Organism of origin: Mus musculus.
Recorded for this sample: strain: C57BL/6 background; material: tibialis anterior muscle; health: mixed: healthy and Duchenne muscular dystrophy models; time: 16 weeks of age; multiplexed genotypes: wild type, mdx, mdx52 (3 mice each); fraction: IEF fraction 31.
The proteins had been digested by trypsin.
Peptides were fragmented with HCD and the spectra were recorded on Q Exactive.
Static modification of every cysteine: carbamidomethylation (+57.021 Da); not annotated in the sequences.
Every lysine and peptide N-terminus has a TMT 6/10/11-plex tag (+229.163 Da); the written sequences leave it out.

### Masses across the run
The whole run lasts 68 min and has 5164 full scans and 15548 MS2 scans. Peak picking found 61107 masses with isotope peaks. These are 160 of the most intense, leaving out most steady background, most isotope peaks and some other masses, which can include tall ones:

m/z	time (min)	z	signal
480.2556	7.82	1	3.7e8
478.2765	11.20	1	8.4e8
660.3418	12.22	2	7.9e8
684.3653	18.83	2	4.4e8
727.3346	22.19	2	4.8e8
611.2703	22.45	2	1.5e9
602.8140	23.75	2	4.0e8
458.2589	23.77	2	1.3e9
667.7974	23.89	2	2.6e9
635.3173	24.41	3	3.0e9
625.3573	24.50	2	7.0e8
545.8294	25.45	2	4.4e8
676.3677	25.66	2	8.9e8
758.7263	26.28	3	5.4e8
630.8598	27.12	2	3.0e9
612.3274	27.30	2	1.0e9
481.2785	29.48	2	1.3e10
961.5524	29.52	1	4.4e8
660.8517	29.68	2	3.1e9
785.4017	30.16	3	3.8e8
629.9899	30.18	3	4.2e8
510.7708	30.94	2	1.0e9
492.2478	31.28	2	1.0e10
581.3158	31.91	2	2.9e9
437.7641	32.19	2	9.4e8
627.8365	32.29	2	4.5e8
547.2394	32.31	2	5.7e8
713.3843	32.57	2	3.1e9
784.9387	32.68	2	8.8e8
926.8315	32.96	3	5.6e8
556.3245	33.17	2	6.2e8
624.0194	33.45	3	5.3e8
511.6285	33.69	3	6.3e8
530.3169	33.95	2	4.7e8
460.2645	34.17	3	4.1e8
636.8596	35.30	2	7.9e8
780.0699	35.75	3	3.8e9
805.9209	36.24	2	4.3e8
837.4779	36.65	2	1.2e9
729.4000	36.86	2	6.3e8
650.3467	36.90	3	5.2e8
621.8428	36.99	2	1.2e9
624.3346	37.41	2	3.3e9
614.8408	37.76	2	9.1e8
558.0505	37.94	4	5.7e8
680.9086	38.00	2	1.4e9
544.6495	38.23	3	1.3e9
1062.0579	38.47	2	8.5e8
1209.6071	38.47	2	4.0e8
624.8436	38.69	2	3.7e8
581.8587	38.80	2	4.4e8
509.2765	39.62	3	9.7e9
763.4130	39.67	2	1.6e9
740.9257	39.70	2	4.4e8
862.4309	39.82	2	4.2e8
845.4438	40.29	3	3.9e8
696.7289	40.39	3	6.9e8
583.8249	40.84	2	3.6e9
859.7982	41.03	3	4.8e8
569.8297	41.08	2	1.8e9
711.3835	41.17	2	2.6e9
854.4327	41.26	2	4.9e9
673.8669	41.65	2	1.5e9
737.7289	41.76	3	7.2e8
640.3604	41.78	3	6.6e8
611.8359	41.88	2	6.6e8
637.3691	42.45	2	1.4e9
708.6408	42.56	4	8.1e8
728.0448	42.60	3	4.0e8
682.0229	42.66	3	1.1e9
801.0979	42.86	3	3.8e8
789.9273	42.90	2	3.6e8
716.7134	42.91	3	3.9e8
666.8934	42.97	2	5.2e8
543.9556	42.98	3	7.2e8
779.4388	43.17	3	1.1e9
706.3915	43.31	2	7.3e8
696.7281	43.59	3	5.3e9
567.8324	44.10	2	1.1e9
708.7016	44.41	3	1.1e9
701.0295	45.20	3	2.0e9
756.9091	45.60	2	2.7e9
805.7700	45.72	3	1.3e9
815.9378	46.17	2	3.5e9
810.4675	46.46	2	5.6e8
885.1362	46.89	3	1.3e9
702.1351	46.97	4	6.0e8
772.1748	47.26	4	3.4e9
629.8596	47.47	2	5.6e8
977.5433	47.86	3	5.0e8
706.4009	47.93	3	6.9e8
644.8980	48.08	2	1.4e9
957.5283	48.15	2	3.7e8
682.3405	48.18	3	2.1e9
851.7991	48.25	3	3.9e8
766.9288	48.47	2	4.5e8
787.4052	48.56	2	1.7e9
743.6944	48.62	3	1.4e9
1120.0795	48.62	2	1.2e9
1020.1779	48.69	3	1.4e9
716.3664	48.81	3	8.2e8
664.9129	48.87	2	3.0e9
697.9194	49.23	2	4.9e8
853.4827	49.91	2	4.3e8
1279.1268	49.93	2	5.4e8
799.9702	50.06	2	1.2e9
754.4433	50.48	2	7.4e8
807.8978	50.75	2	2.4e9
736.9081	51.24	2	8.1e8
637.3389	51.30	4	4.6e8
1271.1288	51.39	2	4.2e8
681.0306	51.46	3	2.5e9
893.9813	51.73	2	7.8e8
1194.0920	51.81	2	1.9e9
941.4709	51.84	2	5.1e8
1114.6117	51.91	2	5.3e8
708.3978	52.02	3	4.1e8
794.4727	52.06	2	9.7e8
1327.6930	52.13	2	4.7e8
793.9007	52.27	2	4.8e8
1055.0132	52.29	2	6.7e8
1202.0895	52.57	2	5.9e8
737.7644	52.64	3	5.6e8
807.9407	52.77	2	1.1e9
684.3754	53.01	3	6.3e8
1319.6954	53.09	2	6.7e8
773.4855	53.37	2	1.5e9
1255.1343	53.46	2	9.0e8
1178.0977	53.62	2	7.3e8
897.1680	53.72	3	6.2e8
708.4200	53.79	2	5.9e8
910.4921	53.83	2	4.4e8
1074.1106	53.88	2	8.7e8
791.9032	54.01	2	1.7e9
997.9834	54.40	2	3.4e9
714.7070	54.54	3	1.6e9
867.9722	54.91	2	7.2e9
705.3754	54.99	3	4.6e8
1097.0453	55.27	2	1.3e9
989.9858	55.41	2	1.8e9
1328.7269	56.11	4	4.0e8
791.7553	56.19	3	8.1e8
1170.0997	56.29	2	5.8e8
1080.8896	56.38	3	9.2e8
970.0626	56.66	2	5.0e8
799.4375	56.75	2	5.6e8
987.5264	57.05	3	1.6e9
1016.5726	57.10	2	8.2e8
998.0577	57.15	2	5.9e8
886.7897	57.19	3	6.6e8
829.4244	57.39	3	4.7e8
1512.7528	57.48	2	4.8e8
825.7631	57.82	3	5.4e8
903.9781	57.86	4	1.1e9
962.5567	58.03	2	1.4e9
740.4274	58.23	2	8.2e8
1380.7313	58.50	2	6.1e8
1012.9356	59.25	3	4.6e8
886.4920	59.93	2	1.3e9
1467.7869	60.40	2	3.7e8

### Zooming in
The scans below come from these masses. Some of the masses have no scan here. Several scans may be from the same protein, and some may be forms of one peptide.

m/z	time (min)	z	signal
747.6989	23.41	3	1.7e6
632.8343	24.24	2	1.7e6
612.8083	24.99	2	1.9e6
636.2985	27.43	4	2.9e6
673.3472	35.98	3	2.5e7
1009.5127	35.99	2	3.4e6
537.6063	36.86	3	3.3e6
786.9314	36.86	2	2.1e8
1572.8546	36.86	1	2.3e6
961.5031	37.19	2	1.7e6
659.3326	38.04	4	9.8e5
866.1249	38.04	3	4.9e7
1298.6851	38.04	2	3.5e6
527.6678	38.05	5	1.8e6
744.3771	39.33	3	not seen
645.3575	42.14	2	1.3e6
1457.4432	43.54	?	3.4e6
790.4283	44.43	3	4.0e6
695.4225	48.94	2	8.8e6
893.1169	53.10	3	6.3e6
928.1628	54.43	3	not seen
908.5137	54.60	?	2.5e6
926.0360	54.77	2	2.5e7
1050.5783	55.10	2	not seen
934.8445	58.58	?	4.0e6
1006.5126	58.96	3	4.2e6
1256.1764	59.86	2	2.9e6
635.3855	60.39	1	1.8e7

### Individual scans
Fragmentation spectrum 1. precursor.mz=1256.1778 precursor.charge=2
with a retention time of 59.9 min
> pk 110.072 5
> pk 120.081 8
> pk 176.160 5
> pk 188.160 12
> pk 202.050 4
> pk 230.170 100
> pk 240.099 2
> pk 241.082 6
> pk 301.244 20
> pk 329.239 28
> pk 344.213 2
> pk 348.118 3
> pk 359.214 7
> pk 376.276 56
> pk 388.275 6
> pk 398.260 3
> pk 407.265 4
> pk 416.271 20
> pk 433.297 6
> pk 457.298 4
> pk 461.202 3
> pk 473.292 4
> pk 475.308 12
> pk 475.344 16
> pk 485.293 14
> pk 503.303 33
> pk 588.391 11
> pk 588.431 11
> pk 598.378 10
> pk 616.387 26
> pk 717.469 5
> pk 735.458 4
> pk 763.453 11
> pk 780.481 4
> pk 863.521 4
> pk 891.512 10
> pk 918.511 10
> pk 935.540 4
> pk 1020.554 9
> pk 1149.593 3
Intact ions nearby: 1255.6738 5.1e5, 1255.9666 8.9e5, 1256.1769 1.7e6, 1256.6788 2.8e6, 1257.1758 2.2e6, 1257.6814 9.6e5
Likeliest peptide: VSSIFQEEEGQIW[Dioxidation]ELVK
How sure: fairly confident
Lower-ranked matches: none
Fragment assignments:
120.081: imm F
230.170: intact tag
301.244: a1
329.239: b1
348.118: internal W[Dioxidation]E
376.276: y1
388.275: a2
398.260: b2-H2O
416.271: b2
461.202: internal IW[Dioxidation]E
475.308: a3
475.344: y2
485.293: b3-H2O
503.303: b3
588.391: a4
588.431: y3
598.378: b4-H2O
616.387: b4
717.469: y4
735.458: a5
763.453: b5
863.521: a6
891.512: b6
918.511: y5-NH3
935.540: y5
1020.554: b7
1149.593: b8

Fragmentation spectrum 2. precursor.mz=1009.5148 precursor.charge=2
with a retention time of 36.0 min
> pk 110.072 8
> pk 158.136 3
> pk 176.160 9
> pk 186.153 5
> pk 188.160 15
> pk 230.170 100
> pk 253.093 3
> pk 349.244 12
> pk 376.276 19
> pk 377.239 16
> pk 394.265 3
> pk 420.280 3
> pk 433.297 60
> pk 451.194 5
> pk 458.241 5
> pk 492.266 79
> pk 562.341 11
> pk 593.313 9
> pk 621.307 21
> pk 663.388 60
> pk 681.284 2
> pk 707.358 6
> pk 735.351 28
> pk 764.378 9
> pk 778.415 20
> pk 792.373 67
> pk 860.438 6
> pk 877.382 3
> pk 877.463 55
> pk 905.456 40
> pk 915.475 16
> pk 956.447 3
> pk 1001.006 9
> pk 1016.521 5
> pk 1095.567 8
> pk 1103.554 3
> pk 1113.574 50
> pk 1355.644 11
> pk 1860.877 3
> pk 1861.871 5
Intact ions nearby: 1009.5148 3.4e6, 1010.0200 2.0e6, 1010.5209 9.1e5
Likeliest peptide: FDENGLPTHDTEGK
How sure: confident
Lower-ranked matches: none
Fragment assignments:
110.072: imm H
230.170: intact tag
253.093: internal HD
349.244: a1
376.276: y1
377.239: b1
433.297: y2
451.194: internal PTHD
492.266: b2
562.341: y3
593.313: a3
621.307: b3
663.388: y4
681.284: internal PTHDTE
707.358: a4
735.351: b4
764.378: a5
778.415: y5
792.373: b5
877.463: a6
905.456: b6
915.475: y6
1001.006: precursor-NH3^2
1016.521: y7
1095.567: y8-H2O
1103.554: b8
1113.574: y8
1355.644: b10

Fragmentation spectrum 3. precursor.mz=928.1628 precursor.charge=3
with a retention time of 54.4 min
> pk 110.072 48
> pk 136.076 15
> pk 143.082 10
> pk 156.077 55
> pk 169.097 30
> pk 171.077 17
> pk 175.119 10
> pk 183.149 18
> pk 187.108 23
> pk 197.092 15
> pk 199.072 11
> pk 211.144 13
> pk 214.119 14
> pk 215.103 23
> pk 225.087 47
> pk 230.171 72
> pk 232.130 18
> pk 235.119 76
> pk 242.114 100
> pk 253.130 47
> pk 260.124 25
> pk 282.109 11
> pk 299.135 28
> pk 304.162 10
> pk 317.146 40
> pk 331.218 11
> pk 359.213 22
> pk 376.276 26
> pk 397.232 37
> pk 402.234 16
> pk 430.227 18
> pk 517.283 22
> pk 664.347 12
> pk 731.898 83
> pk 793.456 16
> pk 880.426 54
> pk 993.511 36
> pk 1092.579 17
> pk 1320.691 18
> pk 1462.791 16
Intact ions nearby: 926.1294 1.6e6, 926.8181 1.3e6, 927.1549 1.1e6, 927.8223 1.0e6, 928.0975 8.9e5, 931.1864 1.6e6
Likeliest peptide: EASFSELVLDPGTSVIDTCRK
How sure: fairly confident
Lower-ranked matches: none
Fragment assignments:
230.171: intact tag
331.218: a1
359.213: b1
376.276: y1
397.232: y4^2
517.283: b3
664.347: b4
731.898: y11^2
793.456: y4
880.426: b6
993.511: b7
1092.579: b8
1320.691: b10
1462.791: y11

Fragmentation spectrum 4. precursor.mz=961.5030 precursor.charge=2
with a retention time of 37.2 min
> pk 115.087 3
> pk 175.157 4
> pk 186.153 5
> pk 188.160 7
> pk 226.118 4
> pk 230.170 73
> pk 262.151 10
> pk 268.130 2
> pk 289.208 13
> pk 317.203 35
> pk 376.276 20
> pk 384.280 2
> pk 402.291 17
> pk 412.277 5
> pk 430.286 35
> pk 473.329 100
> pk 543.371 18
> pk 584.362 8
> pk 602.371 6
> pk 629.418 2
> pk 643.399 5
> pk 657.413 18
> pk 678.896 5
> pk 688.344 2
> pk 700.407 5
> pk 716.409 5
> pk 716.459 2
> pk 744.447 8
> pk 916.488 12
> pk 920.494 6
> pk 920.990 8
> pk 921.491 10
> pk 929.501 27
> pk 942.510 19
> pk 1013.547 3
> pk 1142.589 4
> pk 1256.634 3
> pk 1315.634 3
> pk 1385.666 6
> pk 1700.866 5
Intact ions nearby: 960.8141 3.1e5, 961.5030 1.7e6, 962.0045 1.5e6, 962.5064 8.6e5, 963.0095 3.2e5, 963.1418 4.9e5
Likeliest peptide: SILNSM[Oxidation]DAENEPK
How sure: confident
Lower-ranked matches: none
Fragment assignments:
230.170: intact tag
289.208: a1
317.203: b1
376.276: y1
402.291: a2
412.277: b2-H2O
430.286: b2
473.329: y2
543.371: b3
584.362: y3-H2O
602.371: y3
629.418: a4
657.413: b4
716.409: y4
744.447: b5
916.488: y6
929.501: precursor-CH4SO^2
942.510: b7-CH4SO
1013.547: b8-CH4SO
1142.589: b9-CH4SO
1256.634: b10-CH4SO
1315.634: y10-CH4SO

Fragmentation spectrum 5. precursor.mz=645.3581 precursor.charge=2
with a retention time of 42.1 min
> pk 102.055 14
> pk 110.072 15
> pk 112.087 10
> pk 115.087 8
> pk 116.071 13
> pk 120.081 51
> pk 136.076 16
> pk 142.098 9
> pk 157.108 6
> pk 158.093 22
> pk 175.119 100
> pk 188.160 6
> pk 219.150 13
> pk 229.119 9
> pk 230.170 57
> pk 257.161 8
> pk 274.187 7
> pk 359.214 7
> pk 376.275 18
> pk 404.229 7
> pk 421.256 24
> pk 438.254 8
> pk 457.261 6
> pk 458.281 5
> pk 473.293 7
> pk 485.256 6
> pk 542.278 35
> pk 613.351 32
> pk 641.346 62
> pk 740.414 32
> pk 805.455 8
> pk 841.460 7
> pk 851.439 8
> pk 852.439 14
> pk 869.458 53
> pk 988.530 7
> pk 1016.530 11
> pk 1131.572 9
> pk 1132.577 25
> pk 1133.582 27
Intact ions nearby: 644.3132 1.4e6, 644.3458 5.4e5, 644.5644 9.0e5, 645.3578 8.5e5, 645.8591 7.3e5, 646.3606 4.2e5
Likeliest peptide: D[Dehydrated]GTGVVEFVR
How sure: leaning
Lower-ranked matches: DGT[Dehydrated]GVVEFVR, doubtful
The peaks do not settle the modification site.
Fragment assignments for the first candidate:
102.055: imm E
112.087: imm R-NH3
120.081: imm F
157.108: y1-H2O
158.093: y1-NH3
175.119: y1
229.119: internal VE
230.170: intact tag
257.161: y2-NH3
274.187: y2
404.229: y3-NH3
421.256: y3
457.261: a3
485.256: b3
542.278: b4
613.351: a5
641.346: b5
740.414: b6
805.455: y7
841.460: a7
851.439: b7-H2O
869.458: b7
988.530: a8
1016.530: b8

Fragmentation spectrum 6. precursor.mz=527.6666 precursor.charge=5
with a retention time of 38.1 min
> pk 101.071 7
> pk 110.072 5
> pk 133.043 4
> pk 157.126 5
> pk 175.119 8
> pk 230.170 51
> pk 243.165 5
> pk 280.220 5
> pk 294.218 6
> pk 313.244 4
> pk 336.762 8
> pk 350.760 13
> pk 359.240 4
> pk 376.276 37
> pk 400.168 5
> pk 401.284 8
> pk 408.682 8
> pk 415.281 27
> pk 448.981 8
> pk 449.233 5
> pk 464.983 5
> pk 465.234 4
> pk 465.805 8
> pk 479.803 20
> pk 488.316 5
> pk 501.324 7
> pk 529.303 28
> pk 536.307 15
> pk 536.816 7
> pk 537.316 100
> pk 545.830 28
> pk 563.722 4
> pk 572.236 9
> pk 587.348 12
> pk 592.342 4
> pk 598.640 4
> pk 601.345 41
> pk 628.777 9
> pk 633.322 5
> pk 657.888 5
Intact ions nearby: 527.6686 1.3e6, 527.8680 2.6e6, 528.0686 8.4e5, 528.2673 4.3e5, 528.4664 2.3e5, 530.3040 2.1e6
Likeliest peptide: KLEEDQIIM[Oxidation]EDQNCK with a calcium ion in place of two protons (+37.947 Da) (unlocalised)
How sure: fairly confident
Lower-ranked matches: none
Fragment assignments:
101.071: imm Q
133.043: imm C(cam)
230.170: intact tag
294.218: b1^2
350.760: b2^2
376.276: y1
415.281: b3^2
479.803: b4^2
536.307: y2
537.316: b5^2
592.342: b6-H2O^2
601.345: b6^2
633.322: y3-NH3
657.888: b7^2

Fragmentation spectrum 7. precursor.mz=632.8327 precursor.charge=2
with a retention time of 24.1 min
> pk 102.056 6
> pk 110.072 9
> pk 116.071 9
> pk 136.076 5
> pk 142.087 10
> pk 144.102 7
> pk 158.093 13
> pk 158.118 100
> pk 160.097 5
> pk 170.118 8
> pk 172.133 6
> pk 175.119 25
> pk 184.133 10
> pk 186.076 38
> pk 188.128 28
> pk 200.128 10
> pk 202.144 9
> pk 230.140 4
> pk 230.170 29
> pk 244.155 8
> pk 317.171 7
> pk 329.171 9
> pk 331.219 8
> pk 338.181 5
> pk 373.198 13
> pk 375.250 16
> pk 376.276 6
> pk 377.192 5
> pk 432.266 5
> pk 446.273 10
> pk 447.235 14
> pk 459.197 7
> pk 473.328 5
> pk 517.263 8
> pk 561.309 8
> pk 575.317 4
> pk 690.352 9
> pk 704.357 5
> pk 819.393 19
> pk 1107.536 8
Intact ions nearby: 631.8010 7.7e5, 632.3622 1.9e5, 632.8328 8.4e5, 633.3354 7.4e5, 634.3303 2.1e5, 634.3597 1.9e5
Likeliest peptide: TTEEELSAR
How sure: confident
Lower-ranked matches: none
Fragment assignments:
102.056: imm E
158.093: y1-NH3
175.119: y1
230.170: intact tag
331.219: b1
432.266: b2
446.273: y4
561.309: b3
575.317: y5
690.352: b4
704.357: y6
819.393: b5

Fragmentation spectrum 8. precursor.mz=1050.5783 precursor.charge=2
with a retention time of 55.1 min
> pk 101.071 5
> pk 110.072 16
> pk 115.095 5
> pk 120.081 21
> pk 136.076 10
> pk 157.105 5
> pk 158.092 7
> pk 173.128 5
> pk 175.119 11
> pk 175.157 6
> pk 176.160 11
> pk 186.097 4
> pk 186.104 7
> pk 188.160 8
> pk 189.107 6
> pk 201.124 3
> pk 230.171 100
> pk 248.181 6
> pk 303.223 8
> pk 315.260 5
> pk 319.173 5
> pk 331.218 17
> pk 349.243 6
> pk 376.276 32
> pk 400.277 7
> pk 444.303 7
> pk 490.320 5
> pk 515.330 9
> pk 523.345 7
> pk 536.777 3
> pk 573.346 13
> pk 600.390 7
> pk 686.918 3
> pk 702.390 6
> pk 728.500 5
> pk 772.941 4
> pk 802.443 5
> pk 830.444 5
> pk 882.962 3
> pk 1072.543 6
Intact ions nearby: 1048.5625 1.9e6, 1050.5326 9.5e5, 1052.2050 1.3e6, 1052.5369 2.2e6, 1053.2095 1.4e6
Likeliest peptide: TLEEQNQLLSAELGGLR
How sure: confident
Lower-ranked matches: none
Fragment assignments:
101.071: imm Q
158.092: y1-NH3
175.119: y1
230.171: intact tag
303.223: a1
331.218: b1
444.303: b2
515.330: y5
573.346: b3
702.390: b4
802.443: y8
830.444: b5
1072.543: b7

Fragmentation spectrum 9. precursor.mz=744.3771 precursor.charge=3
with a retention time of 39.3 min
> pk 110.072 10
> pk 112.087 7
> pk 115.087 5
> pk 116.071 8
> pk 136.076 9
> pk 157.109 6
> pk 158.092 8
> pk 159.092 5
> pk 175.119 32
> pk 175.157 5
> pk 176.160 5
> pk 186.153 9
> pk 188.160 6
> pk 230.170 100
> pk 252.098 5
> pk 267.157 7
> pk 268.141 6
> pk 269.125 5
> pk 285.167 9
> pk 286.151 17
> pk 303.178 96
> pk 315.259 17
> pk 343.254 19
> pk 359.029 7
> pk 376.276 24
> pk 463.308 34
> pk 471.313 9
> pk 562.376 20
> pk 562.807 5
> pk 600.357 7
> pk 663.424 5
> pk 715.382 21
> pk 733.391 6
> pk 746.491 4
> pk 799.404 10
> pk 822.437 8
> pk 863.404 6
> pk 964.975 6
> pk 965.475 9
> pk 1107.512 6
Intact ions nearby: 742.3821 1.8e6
Likeliest peptide: IQEDYNDKYWDQR
How sure: confident
Lower-ranked matches: none
Fragment assignments:
112.087: imm R-NH3
136.076: imm Y
157.109: y1-H2O
158.092: y1-NH3
159.092: imm W
175.119: y1
230.170: intact tag
285.167: y2-H2O
286.151: y2-NH3
303.178: y2
315.259: a1
343.254: b1
471.313: b2
562.807: y6^2
600.357: b3
715.382: b4
822.437: internal DKYW
964.975: b11^2
965.475: b11^2 M+1
1107.512: b7

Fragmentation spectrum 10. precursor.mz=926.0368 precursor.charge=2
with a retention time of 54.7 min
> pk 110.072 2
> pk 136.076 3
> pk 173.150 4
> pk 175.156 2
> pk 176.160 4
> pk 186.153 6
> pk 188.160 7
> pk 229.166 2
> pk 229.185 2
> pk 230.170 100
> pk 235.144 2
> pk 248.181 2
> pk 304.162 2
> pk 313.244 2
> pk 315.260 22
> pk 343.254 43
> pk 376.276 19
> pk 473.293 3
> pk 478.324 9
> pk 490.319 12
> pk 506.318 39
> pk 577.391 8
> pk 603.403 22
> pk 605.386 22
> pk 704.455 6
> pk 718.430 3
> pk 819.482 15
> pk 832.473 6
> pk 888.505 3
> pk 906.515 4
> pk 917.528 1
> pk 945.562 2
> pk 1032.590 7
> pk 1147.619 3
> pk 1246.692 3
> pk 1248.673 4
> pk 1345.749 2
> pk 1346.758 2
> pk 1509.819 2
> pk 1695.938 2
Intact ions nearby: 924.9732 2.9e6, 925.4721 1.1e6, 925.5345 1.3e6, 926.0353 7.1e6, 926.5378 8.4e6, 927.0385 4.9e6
Likeliest peptide: LYVVDSINDLNK
How sure: confident
Lower-ranked matches: none
Fragment assignments:
136.076: imm Y
230.170: intact tag
315.260: a1
343.254: b1
376.276: y1
473.293: y2-NH3
478.324: a2
490.319: y2
506.318: b2
577.391: a3
603.403: y3
605.386: b3
704.455: b4
718.430: y4
819.482: b5
832.473: y5
888.505: b6-H2O
906.515: b6
917.528: precursor-NH3^2
945.562: y6
1032.590: y7
1147.619: y8
1246.692: y9
1248.673: b9
1345.749: y10
1346.758: y10 M+1

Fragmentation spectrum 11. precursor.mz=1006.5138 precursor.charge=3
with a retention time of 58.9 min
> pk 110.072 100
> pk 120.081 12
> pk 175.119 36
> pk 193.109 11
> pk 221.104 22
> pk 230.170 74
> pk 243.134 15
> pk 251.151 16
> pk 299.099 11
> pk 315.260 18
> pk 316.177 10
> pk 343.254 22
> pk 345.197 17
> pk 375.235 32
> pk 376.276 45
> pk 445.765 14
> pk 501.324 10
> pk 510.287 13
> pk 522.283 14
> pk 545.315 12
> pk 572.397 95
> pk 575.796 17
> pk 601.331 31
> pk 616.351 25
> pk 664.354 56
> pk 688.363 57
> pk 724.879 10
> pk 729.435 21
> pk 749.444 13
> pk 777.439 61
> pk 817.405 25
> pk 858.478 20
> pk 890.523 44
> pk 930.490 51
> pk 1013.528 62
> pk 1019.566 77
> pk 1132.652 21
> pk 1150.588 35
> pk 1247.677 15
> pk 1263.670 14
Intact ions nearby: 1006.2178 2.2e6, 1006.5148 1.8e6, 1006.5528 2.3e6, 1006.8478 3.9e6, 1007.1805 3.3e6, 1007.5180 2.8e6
Likeliest peptide: ITGM[Dioxidation]LLEIDNSELLHM[Oxidation]LESPESLR
How sure: fairly confident
Lower-ranked matches: none
Fragment assignments:
110.072: imm H
175.119: y1
230.170: intact tag
243.134: internal LE
251.151: internal LH
315.260: a1
343.254: b1
375.235: y3
501.324: b3
601.331: y5
664.354: b4
688.363: y6
749.444: a5
777.439: b5
817.405: y7
890.523: b6
930.490: y8
1013.528: y9-CH4SO
1019.566: b7
1132.652: b8
1150.588: y10-CH4SO
1247.677: b9
1263.670: y11-CH4SO

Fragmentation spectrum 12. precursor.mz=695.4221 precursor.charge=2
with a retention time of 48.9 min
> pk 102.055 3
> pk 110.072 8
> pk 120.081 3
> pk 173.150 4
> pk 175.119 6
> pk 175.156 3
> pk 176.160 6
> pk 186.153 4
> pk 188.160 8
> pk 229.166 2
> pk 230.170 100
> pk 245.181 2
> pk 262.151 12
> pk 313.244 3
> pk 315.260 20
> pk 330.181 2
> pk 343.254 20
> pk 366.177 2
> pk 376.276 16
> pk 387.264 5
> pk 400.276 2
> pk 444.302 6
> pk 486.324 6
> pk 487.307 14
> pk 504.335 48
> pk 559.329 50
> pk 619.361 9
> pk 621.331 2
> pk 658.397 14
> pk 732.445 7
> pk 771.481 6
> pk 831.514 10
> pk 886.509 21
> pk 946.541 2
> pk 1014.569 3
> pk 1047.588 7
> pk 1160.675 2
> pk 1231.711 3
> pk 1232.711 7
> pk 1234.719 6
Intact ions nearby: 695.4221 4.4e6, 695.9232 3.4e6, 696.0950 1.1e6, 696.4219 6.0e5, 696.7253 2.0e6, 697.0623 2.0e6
Likeliest peptide: ITDVLDQK
How sure: confident
Lower-ranked matches: none
Fragment assignments:
230.170: intact tag
315.260: a1
343.254: b1
376.276: y1
444.302: b2
486.324: y2-H2O
487.307: y2-NH3
504.335: y2
559.329: b3
619.361: y3
658.397: b4
732.445: y4
771.481: b5
831.514: y5
886.509: b6
946.541: y6
1014.569: b7
1047.588: y7

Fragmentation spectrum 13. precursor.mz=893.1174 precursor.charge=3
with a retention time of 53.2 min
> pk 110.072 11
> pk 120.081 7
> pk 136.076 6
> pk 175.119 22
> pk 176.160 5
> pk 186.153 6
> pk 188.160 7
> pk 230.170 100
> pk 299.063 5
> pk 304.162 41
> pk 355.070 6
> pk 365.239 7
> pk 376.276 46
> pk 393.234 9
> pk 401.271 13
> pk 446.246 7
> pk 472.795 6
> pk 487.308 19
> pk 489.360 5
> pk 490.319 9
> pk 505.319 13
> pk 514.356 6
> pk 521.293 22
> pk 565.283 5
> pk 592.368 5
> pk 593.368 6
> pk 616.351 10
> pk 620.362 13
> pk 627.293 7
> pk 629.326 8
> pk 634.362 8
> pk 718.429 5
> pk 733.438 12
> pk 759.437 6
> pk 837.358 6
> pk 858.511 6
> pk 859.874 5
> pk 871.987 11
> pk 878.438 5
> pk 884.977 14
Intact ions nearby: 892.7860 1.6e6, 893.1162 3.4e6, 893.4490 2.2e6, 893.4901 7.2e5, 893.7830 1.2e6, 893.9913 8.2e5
Likeliest peptide: unidentified

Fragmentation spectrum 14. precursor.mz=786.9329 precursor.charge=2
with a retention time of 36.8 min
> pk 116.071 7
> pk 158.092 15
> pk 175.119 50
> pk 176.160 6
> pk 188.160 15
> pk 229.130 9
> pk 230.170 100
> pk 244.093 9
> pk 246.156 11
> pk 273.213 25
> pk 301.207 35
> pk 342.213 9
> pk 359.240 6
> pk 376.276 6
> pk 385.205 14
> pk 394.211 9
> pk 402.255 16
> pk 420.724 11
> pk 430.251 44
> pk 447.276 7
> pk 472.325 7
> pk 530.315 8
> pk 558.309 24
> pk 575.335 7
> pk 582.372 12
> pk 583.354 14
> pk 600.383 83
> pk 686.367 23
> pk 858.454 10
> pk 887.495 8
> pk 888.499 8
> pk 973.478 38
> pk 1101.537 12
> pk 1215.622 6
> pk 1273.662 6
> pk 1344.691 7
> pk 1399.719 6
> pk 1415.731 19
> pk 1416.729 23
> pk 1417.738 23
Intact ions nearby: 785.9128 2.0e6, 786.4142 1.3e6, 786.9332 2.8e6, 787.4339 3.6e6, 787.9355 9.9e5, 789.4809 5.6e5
Likeliest peptide: AEQQTADQLLAR
How sure: confident
Lower-ranked matches: none
Fragment assignments:
158.092: y1-NH3
175.119: y1
229.130: y2-NH3
230.170: intact tag
244.093: internal DQ
246.156: y2
273.213: a1
301.207: b1
342.213: y3-NH3
359.240: y3
402.255: a2
430.251: b2
472.325: y4
530.315: a3
558.309: b3
583.354: y5-NH3
600.383: y5
686.367: b4
858.454: b6
887.495: y8
888.499: y8 M+1
973.478: b7
1101.537: b8

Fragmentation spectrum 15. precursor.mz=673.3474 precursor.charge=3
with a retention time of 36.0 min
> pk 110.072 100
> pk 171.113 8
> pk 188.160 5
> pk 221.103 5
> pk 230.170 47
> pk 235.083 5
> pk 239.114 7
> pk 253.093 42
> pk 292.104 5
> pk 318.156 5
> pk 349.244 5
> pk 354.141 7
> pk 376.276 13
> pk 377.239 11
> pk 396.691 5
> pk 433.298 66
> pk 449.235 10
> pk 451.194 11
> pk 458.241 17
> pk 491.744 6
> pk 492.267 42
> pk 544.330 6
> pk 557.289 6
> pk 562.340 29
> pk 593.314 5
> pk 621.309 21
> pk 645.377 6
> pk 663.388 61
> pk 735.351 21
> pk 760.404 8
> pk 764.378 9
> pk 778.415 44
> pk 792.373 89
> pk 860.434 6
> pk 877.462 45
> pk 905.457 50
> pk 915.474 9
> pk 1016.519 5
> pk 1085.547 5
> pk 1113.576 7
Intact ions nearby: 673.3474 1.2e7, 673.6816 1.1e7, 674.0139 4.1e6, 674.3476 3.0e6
Same neutral mass as scan 2, at another charge and at about the same time. The peaks in common include that scan's y1, y2, y3, y4, y5, y6, y7 and y8.
Likeliest peptide: FDENGLPTHDTEGK
How sure: confident
Lower-ranked matches: none
Fragment assignments:
110.072: imm H
171.113: internal GL
221.103: internal TH-H2O
230.170: intact tag
239.114: internal TH
253.093: internal HD
349.244: a1
354.141: internal THD
376.276: y1
377.239: b1
433.298: y2
449.235: y6-H2O^2
451.194: internal PTHD
458.241: y6^2
492.267: b2
544.330: y3-H2O
557.289: y8^2
562.340: y3
593.314: a3
621.309: b3
645.377: y4-H2O
663.388: y4
735.351: b4
760.404: y5-H2O
764.378: a5
778.415: y5
792.373: b5
877.462: a6
905.457: b6
915.474: y6
1016.519: y7
1085.547: b8-H2O
1113.576: y8

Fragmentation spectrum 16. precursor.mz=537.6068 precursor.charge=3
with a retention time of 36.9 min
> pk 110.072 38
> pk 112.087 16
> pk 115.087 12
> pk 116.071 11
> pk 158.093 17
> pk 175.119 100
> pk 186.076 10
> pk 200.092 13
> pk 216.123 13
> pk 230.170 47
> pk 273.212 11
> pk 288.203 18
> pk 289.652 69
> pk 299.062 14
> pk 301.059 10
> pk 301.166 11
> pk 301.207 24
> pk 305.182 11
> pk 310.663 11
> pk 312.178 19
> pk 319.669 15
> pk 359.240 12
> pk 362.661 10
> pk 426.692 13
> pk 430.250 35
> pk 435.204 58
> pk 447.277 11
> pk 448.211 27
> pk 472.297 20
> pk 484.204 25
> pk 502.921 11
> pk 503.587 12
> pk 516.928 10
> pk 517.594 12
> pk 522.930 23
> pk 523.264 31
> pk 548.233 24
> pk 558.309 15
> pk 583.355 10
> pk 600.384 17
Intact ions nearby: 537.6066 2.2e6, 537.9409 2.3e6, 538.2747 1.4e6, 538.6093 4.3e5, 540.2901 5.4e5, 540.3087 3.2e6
Against scan 14, the neutral mass is about 37.95 Da heavier. The peaks in common include that scan's b1, b2, b3, y1, y3 and y5.
Likeliest peptide: AEQQTADQLLAR with a calcium ion in place of two protons (+37.947 Da); the site is not settled
How sure: fairly confident
Lower-ranked matches: none
Fragment assignments:
112.087: imm R-NH3
158.093: y1-NH3
175.119: y1
230.170: intact tag
273.212: a1
301.207: b1
359.240: y3
430.250: b2
558.309: b3
583.355: y5-NH3
600.384: y5

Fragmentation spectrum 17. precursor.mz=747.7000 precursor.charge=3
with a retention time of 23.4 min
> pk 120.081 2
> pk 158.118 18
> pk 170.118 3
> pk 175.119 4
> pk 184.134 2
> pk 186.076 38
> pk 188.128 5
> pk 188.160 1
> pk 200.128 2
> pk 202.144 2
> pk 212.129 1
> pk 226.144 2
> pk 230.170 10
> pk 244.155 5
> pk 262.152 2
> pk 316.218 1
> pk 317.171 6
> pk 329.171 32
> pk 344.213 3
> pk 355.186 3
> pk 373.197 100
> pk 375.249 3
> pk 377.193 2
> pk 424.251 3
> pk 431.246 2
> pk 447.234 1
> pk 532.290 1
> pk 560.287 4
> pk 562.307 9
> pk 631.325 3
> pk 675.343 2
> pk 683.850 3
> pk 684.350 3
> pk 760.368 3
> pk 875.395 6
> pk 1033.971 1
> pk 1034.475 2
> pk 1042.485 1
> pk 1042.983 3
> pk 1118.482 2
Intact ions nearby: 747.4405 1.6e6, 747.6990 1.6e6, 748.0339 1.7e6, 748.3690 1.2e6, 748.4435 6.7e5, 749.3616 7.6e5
Likeliest peptide: NSEAEDQDFEKNNSR
How sure: confident
Lower-ranked matches: none
Fragment assignments:
120.081: imm F
175.119: y1
230.170: intact tag
262.152: y2
316.218: a1
344.213: b1
424.251: y5^2
431.246: b2
532.290: a3
560.287: b3
562.307: y7^2
631.325: b4
675.343: y9-NH3^2
683.850: y9^2
684.350: y9^2 M+1
760.368: b5
875.395: b6
1118.482: b8

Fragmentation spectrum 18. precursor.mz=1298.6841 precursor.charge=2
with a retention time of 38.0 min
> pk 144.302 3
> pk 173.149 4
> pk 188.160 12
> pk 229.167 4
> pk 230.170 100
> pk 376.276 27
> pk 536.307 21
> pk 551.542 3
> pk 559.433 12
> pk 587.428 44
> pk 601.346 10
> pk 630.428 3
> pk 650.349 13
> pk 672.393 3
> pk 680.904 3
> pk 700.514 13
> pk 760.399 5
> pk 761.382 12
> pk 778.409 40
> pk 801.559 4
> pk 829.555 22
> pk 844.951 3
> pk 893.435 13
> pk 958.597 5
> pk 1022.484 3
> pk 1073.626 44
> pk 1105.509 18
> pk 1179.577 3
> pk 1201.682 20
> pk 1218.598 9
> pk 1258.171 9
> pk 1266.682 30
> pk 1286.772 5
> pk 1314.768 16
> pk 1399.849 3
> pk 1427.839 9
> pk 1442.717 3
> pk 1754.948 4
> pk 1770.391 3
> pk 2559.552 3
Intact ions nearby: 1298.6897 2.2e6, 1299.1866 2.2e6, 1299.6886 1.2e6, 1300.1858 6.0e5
Likeliest peptide: KLEEDQIIM[Oxidation]EDQNCK
How sure: confident
Lower-ranked matches: none
Fragment assignments:
230.170: intact tag
376.276: y1
536.307: y2
559.433: a1
587.428: b1
650.349: y3
700.514: b2
760.399: y4-H2O
761.382: y4-NH3
778.409: y4
801.559: a3
829.555: b3
893.435: y5
958.597: b4
1022.484: y6
1073.626: b5
1105.509: y7-CH4SO
1201.682: b6
1218.598: y8-CH4SO
1266.682: precursor-CH4SO^2
1286.772: a7
1314.768: b7
1754.948: b11-CH4SO

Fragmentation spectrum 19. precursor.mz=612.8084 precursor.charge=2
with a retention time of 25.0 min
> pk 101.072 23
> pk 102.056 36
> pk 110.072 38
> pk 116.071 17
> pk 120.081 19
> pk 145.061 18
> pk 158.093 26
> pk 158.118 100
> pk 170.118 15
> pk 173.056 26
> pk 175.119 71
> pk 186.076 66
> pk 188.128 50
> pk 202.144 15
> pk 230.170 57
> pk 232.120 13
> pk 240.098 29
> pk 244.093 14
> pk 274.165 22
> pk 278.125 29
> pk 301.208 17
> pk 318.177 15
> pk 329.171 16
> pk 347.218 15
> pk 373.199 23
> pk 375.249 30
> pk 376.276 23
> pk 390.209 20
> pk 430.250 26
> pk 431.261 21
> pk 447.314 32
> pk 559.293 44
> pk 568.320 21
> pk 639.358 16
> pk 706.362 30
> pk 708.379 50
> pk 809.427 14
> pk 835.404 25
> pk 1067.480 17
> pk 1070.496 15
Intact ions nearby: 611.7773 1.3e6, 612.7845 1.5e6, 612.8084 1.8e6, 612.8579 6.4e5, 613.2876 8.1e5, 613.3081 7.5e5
Likeliest peptide: AEEFEQSR
How sure: confident
Lower-ranked matches: none
Fragment assignments:
101.072: imm Q
102.056: imm E
120.081: imm F
158.093: y1-NH3
175.119: y1
230.170: intact tag
301.208: b1
390.209: y3
430.250: b2
559.293: b3
706.362: b4
835.404: b5

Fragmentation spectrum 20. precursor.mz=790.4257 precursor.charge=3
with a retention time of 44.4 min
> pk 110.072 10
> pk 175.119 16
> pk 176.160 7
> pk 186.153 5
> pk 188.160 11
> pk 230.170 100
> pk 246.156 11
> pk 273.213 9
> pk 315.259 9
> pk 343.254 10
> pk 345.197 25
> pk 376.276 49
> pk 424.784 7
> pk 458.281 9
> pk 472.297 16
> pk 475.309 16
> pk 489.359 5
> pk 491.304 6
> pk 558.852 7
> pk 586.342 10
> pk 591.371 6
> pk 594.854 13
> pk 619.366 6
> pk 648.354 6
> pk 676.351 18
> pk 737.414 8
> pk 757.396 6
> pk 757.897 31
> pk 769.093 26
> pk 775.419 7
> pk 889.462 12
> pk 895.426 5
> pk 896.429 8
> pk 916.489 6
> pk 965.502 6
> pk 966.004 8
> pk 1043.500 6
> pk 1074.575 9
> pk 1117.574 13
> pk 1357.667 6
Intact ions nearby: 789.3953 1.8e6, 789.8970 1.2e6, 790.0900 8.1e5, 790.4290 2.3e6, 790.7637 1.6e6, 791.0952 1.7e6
Likeliest peptide: DLW[Dioxidation]VNIDQM[Oxidation]EKDK
How sure: fairly confident
Lower-ranked matches: none
Fragment assignments:
230.170: intact tag
246.156: y2^2
345.197: b1
376.276: y1
424.784: y3^2
458.281: b2
491.304: y2
648.354: a3
676.351: b3
769.093: precursor-CH4SO^3
775.419: b4
889.462: b5
1117.574: b7

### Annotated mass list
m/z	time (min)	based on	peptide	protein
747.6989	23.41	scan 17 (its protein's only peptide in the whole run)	NSEAEDQDFEKNNSR	Eloa (rests on one peptide)
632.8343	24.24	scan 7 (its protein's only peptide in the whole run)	TTEEELSAR	Bltp2 (rests on one peptide)
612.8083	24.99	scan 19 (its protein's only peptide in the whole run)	AEEFEQSR	Ston1 (rests on one peptide)
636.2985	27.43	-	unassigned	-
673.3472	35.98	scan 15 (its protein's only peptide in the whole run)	FDENGLPTHDTEGK	Cars1 (rests on one peptide)
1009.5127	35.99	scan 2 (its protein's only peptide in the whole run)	FDENGLPTHDTEGK	Cars1 (rests on one peptide)
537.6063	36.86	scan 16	AEQQTADQLLAR with a calcium ion in place of two protons (+37.947 Da) (unlocalised)	Lamc1
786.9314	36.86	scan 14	AEQQTADQLLAR	Lamc1
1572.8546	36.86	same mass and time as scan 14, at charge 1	AEQQTADQLLAR	Lamc1
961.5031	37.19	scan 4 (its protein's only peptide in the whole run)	SILNSM[Oxidation]DAENEPK	Ube3b (rests on one peptide)
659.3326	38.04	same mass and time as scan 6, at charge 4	KLEEDQIIM[Oxidation]EDQNCK, carrying a calcium ion in place of two protons (+37.947 Da) at an undetermined site	Myh9
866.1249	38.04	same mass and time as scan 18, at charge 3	KLEEDQIIM[Oxidation]EDQNCK	Myh9
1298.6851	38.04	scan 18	KLEEDQIIM[Oxidation]EDQNCK	Myh9
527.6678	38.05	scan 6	KLEEDQIIM[Oxidation]EDQNCK with a calcium ion in place of two protons (+37.947 Da); the site is not settled	Myh9
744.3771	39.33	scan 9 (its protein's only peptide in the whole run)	IQEDYNDKYWDQR	Tubgcp2 (rests on one peptide)
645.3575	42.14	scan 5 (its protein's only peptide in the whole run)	D[Dehydrated]GTGVVEFVR (site uncertain)	Srsf1 (rests on one peptide)
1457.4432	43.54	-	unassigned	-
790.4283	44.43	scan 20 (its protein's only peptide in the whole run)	DLW[Dioxidation]VNIDQM[Oxidation]EKDK	Plxdc2 (rests on one peptide)
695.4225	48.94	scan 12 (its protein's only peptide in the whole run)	ITDVLDQK	Rufy1 (rests on one peptide)
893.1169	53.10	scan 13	unassigned	-
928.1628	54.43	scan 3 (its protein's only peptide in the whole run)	EASFSELVLDPGTSVIDTCRK	Yars2 (rests on one peptide)
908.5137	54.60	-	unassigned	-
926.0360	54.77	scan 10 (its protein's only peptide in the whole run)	LYVVDSINDLNK	Lsmem1 (rests on one peptide)
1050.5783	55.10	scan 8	TLEEQNQLLSAELGGLR	Nes
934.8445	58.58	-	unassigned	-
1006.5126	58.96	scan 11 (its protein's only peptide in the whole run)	ITGM[Dioxidation]LLEIDNSELLHM[Oxidation]LESPESLR	Pabpc4 (rests on one peptide)
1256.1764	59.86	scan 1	VSSIFQEEEGQIW[Dioxidation]ELVK	Nes
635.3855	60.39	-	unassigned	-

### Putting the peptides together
- Scans 1 and 8: 2 peptides of Nestin (Nes, Q6P5H2). These scans cover residues 28-44 and 483-499 of its 1864 residues.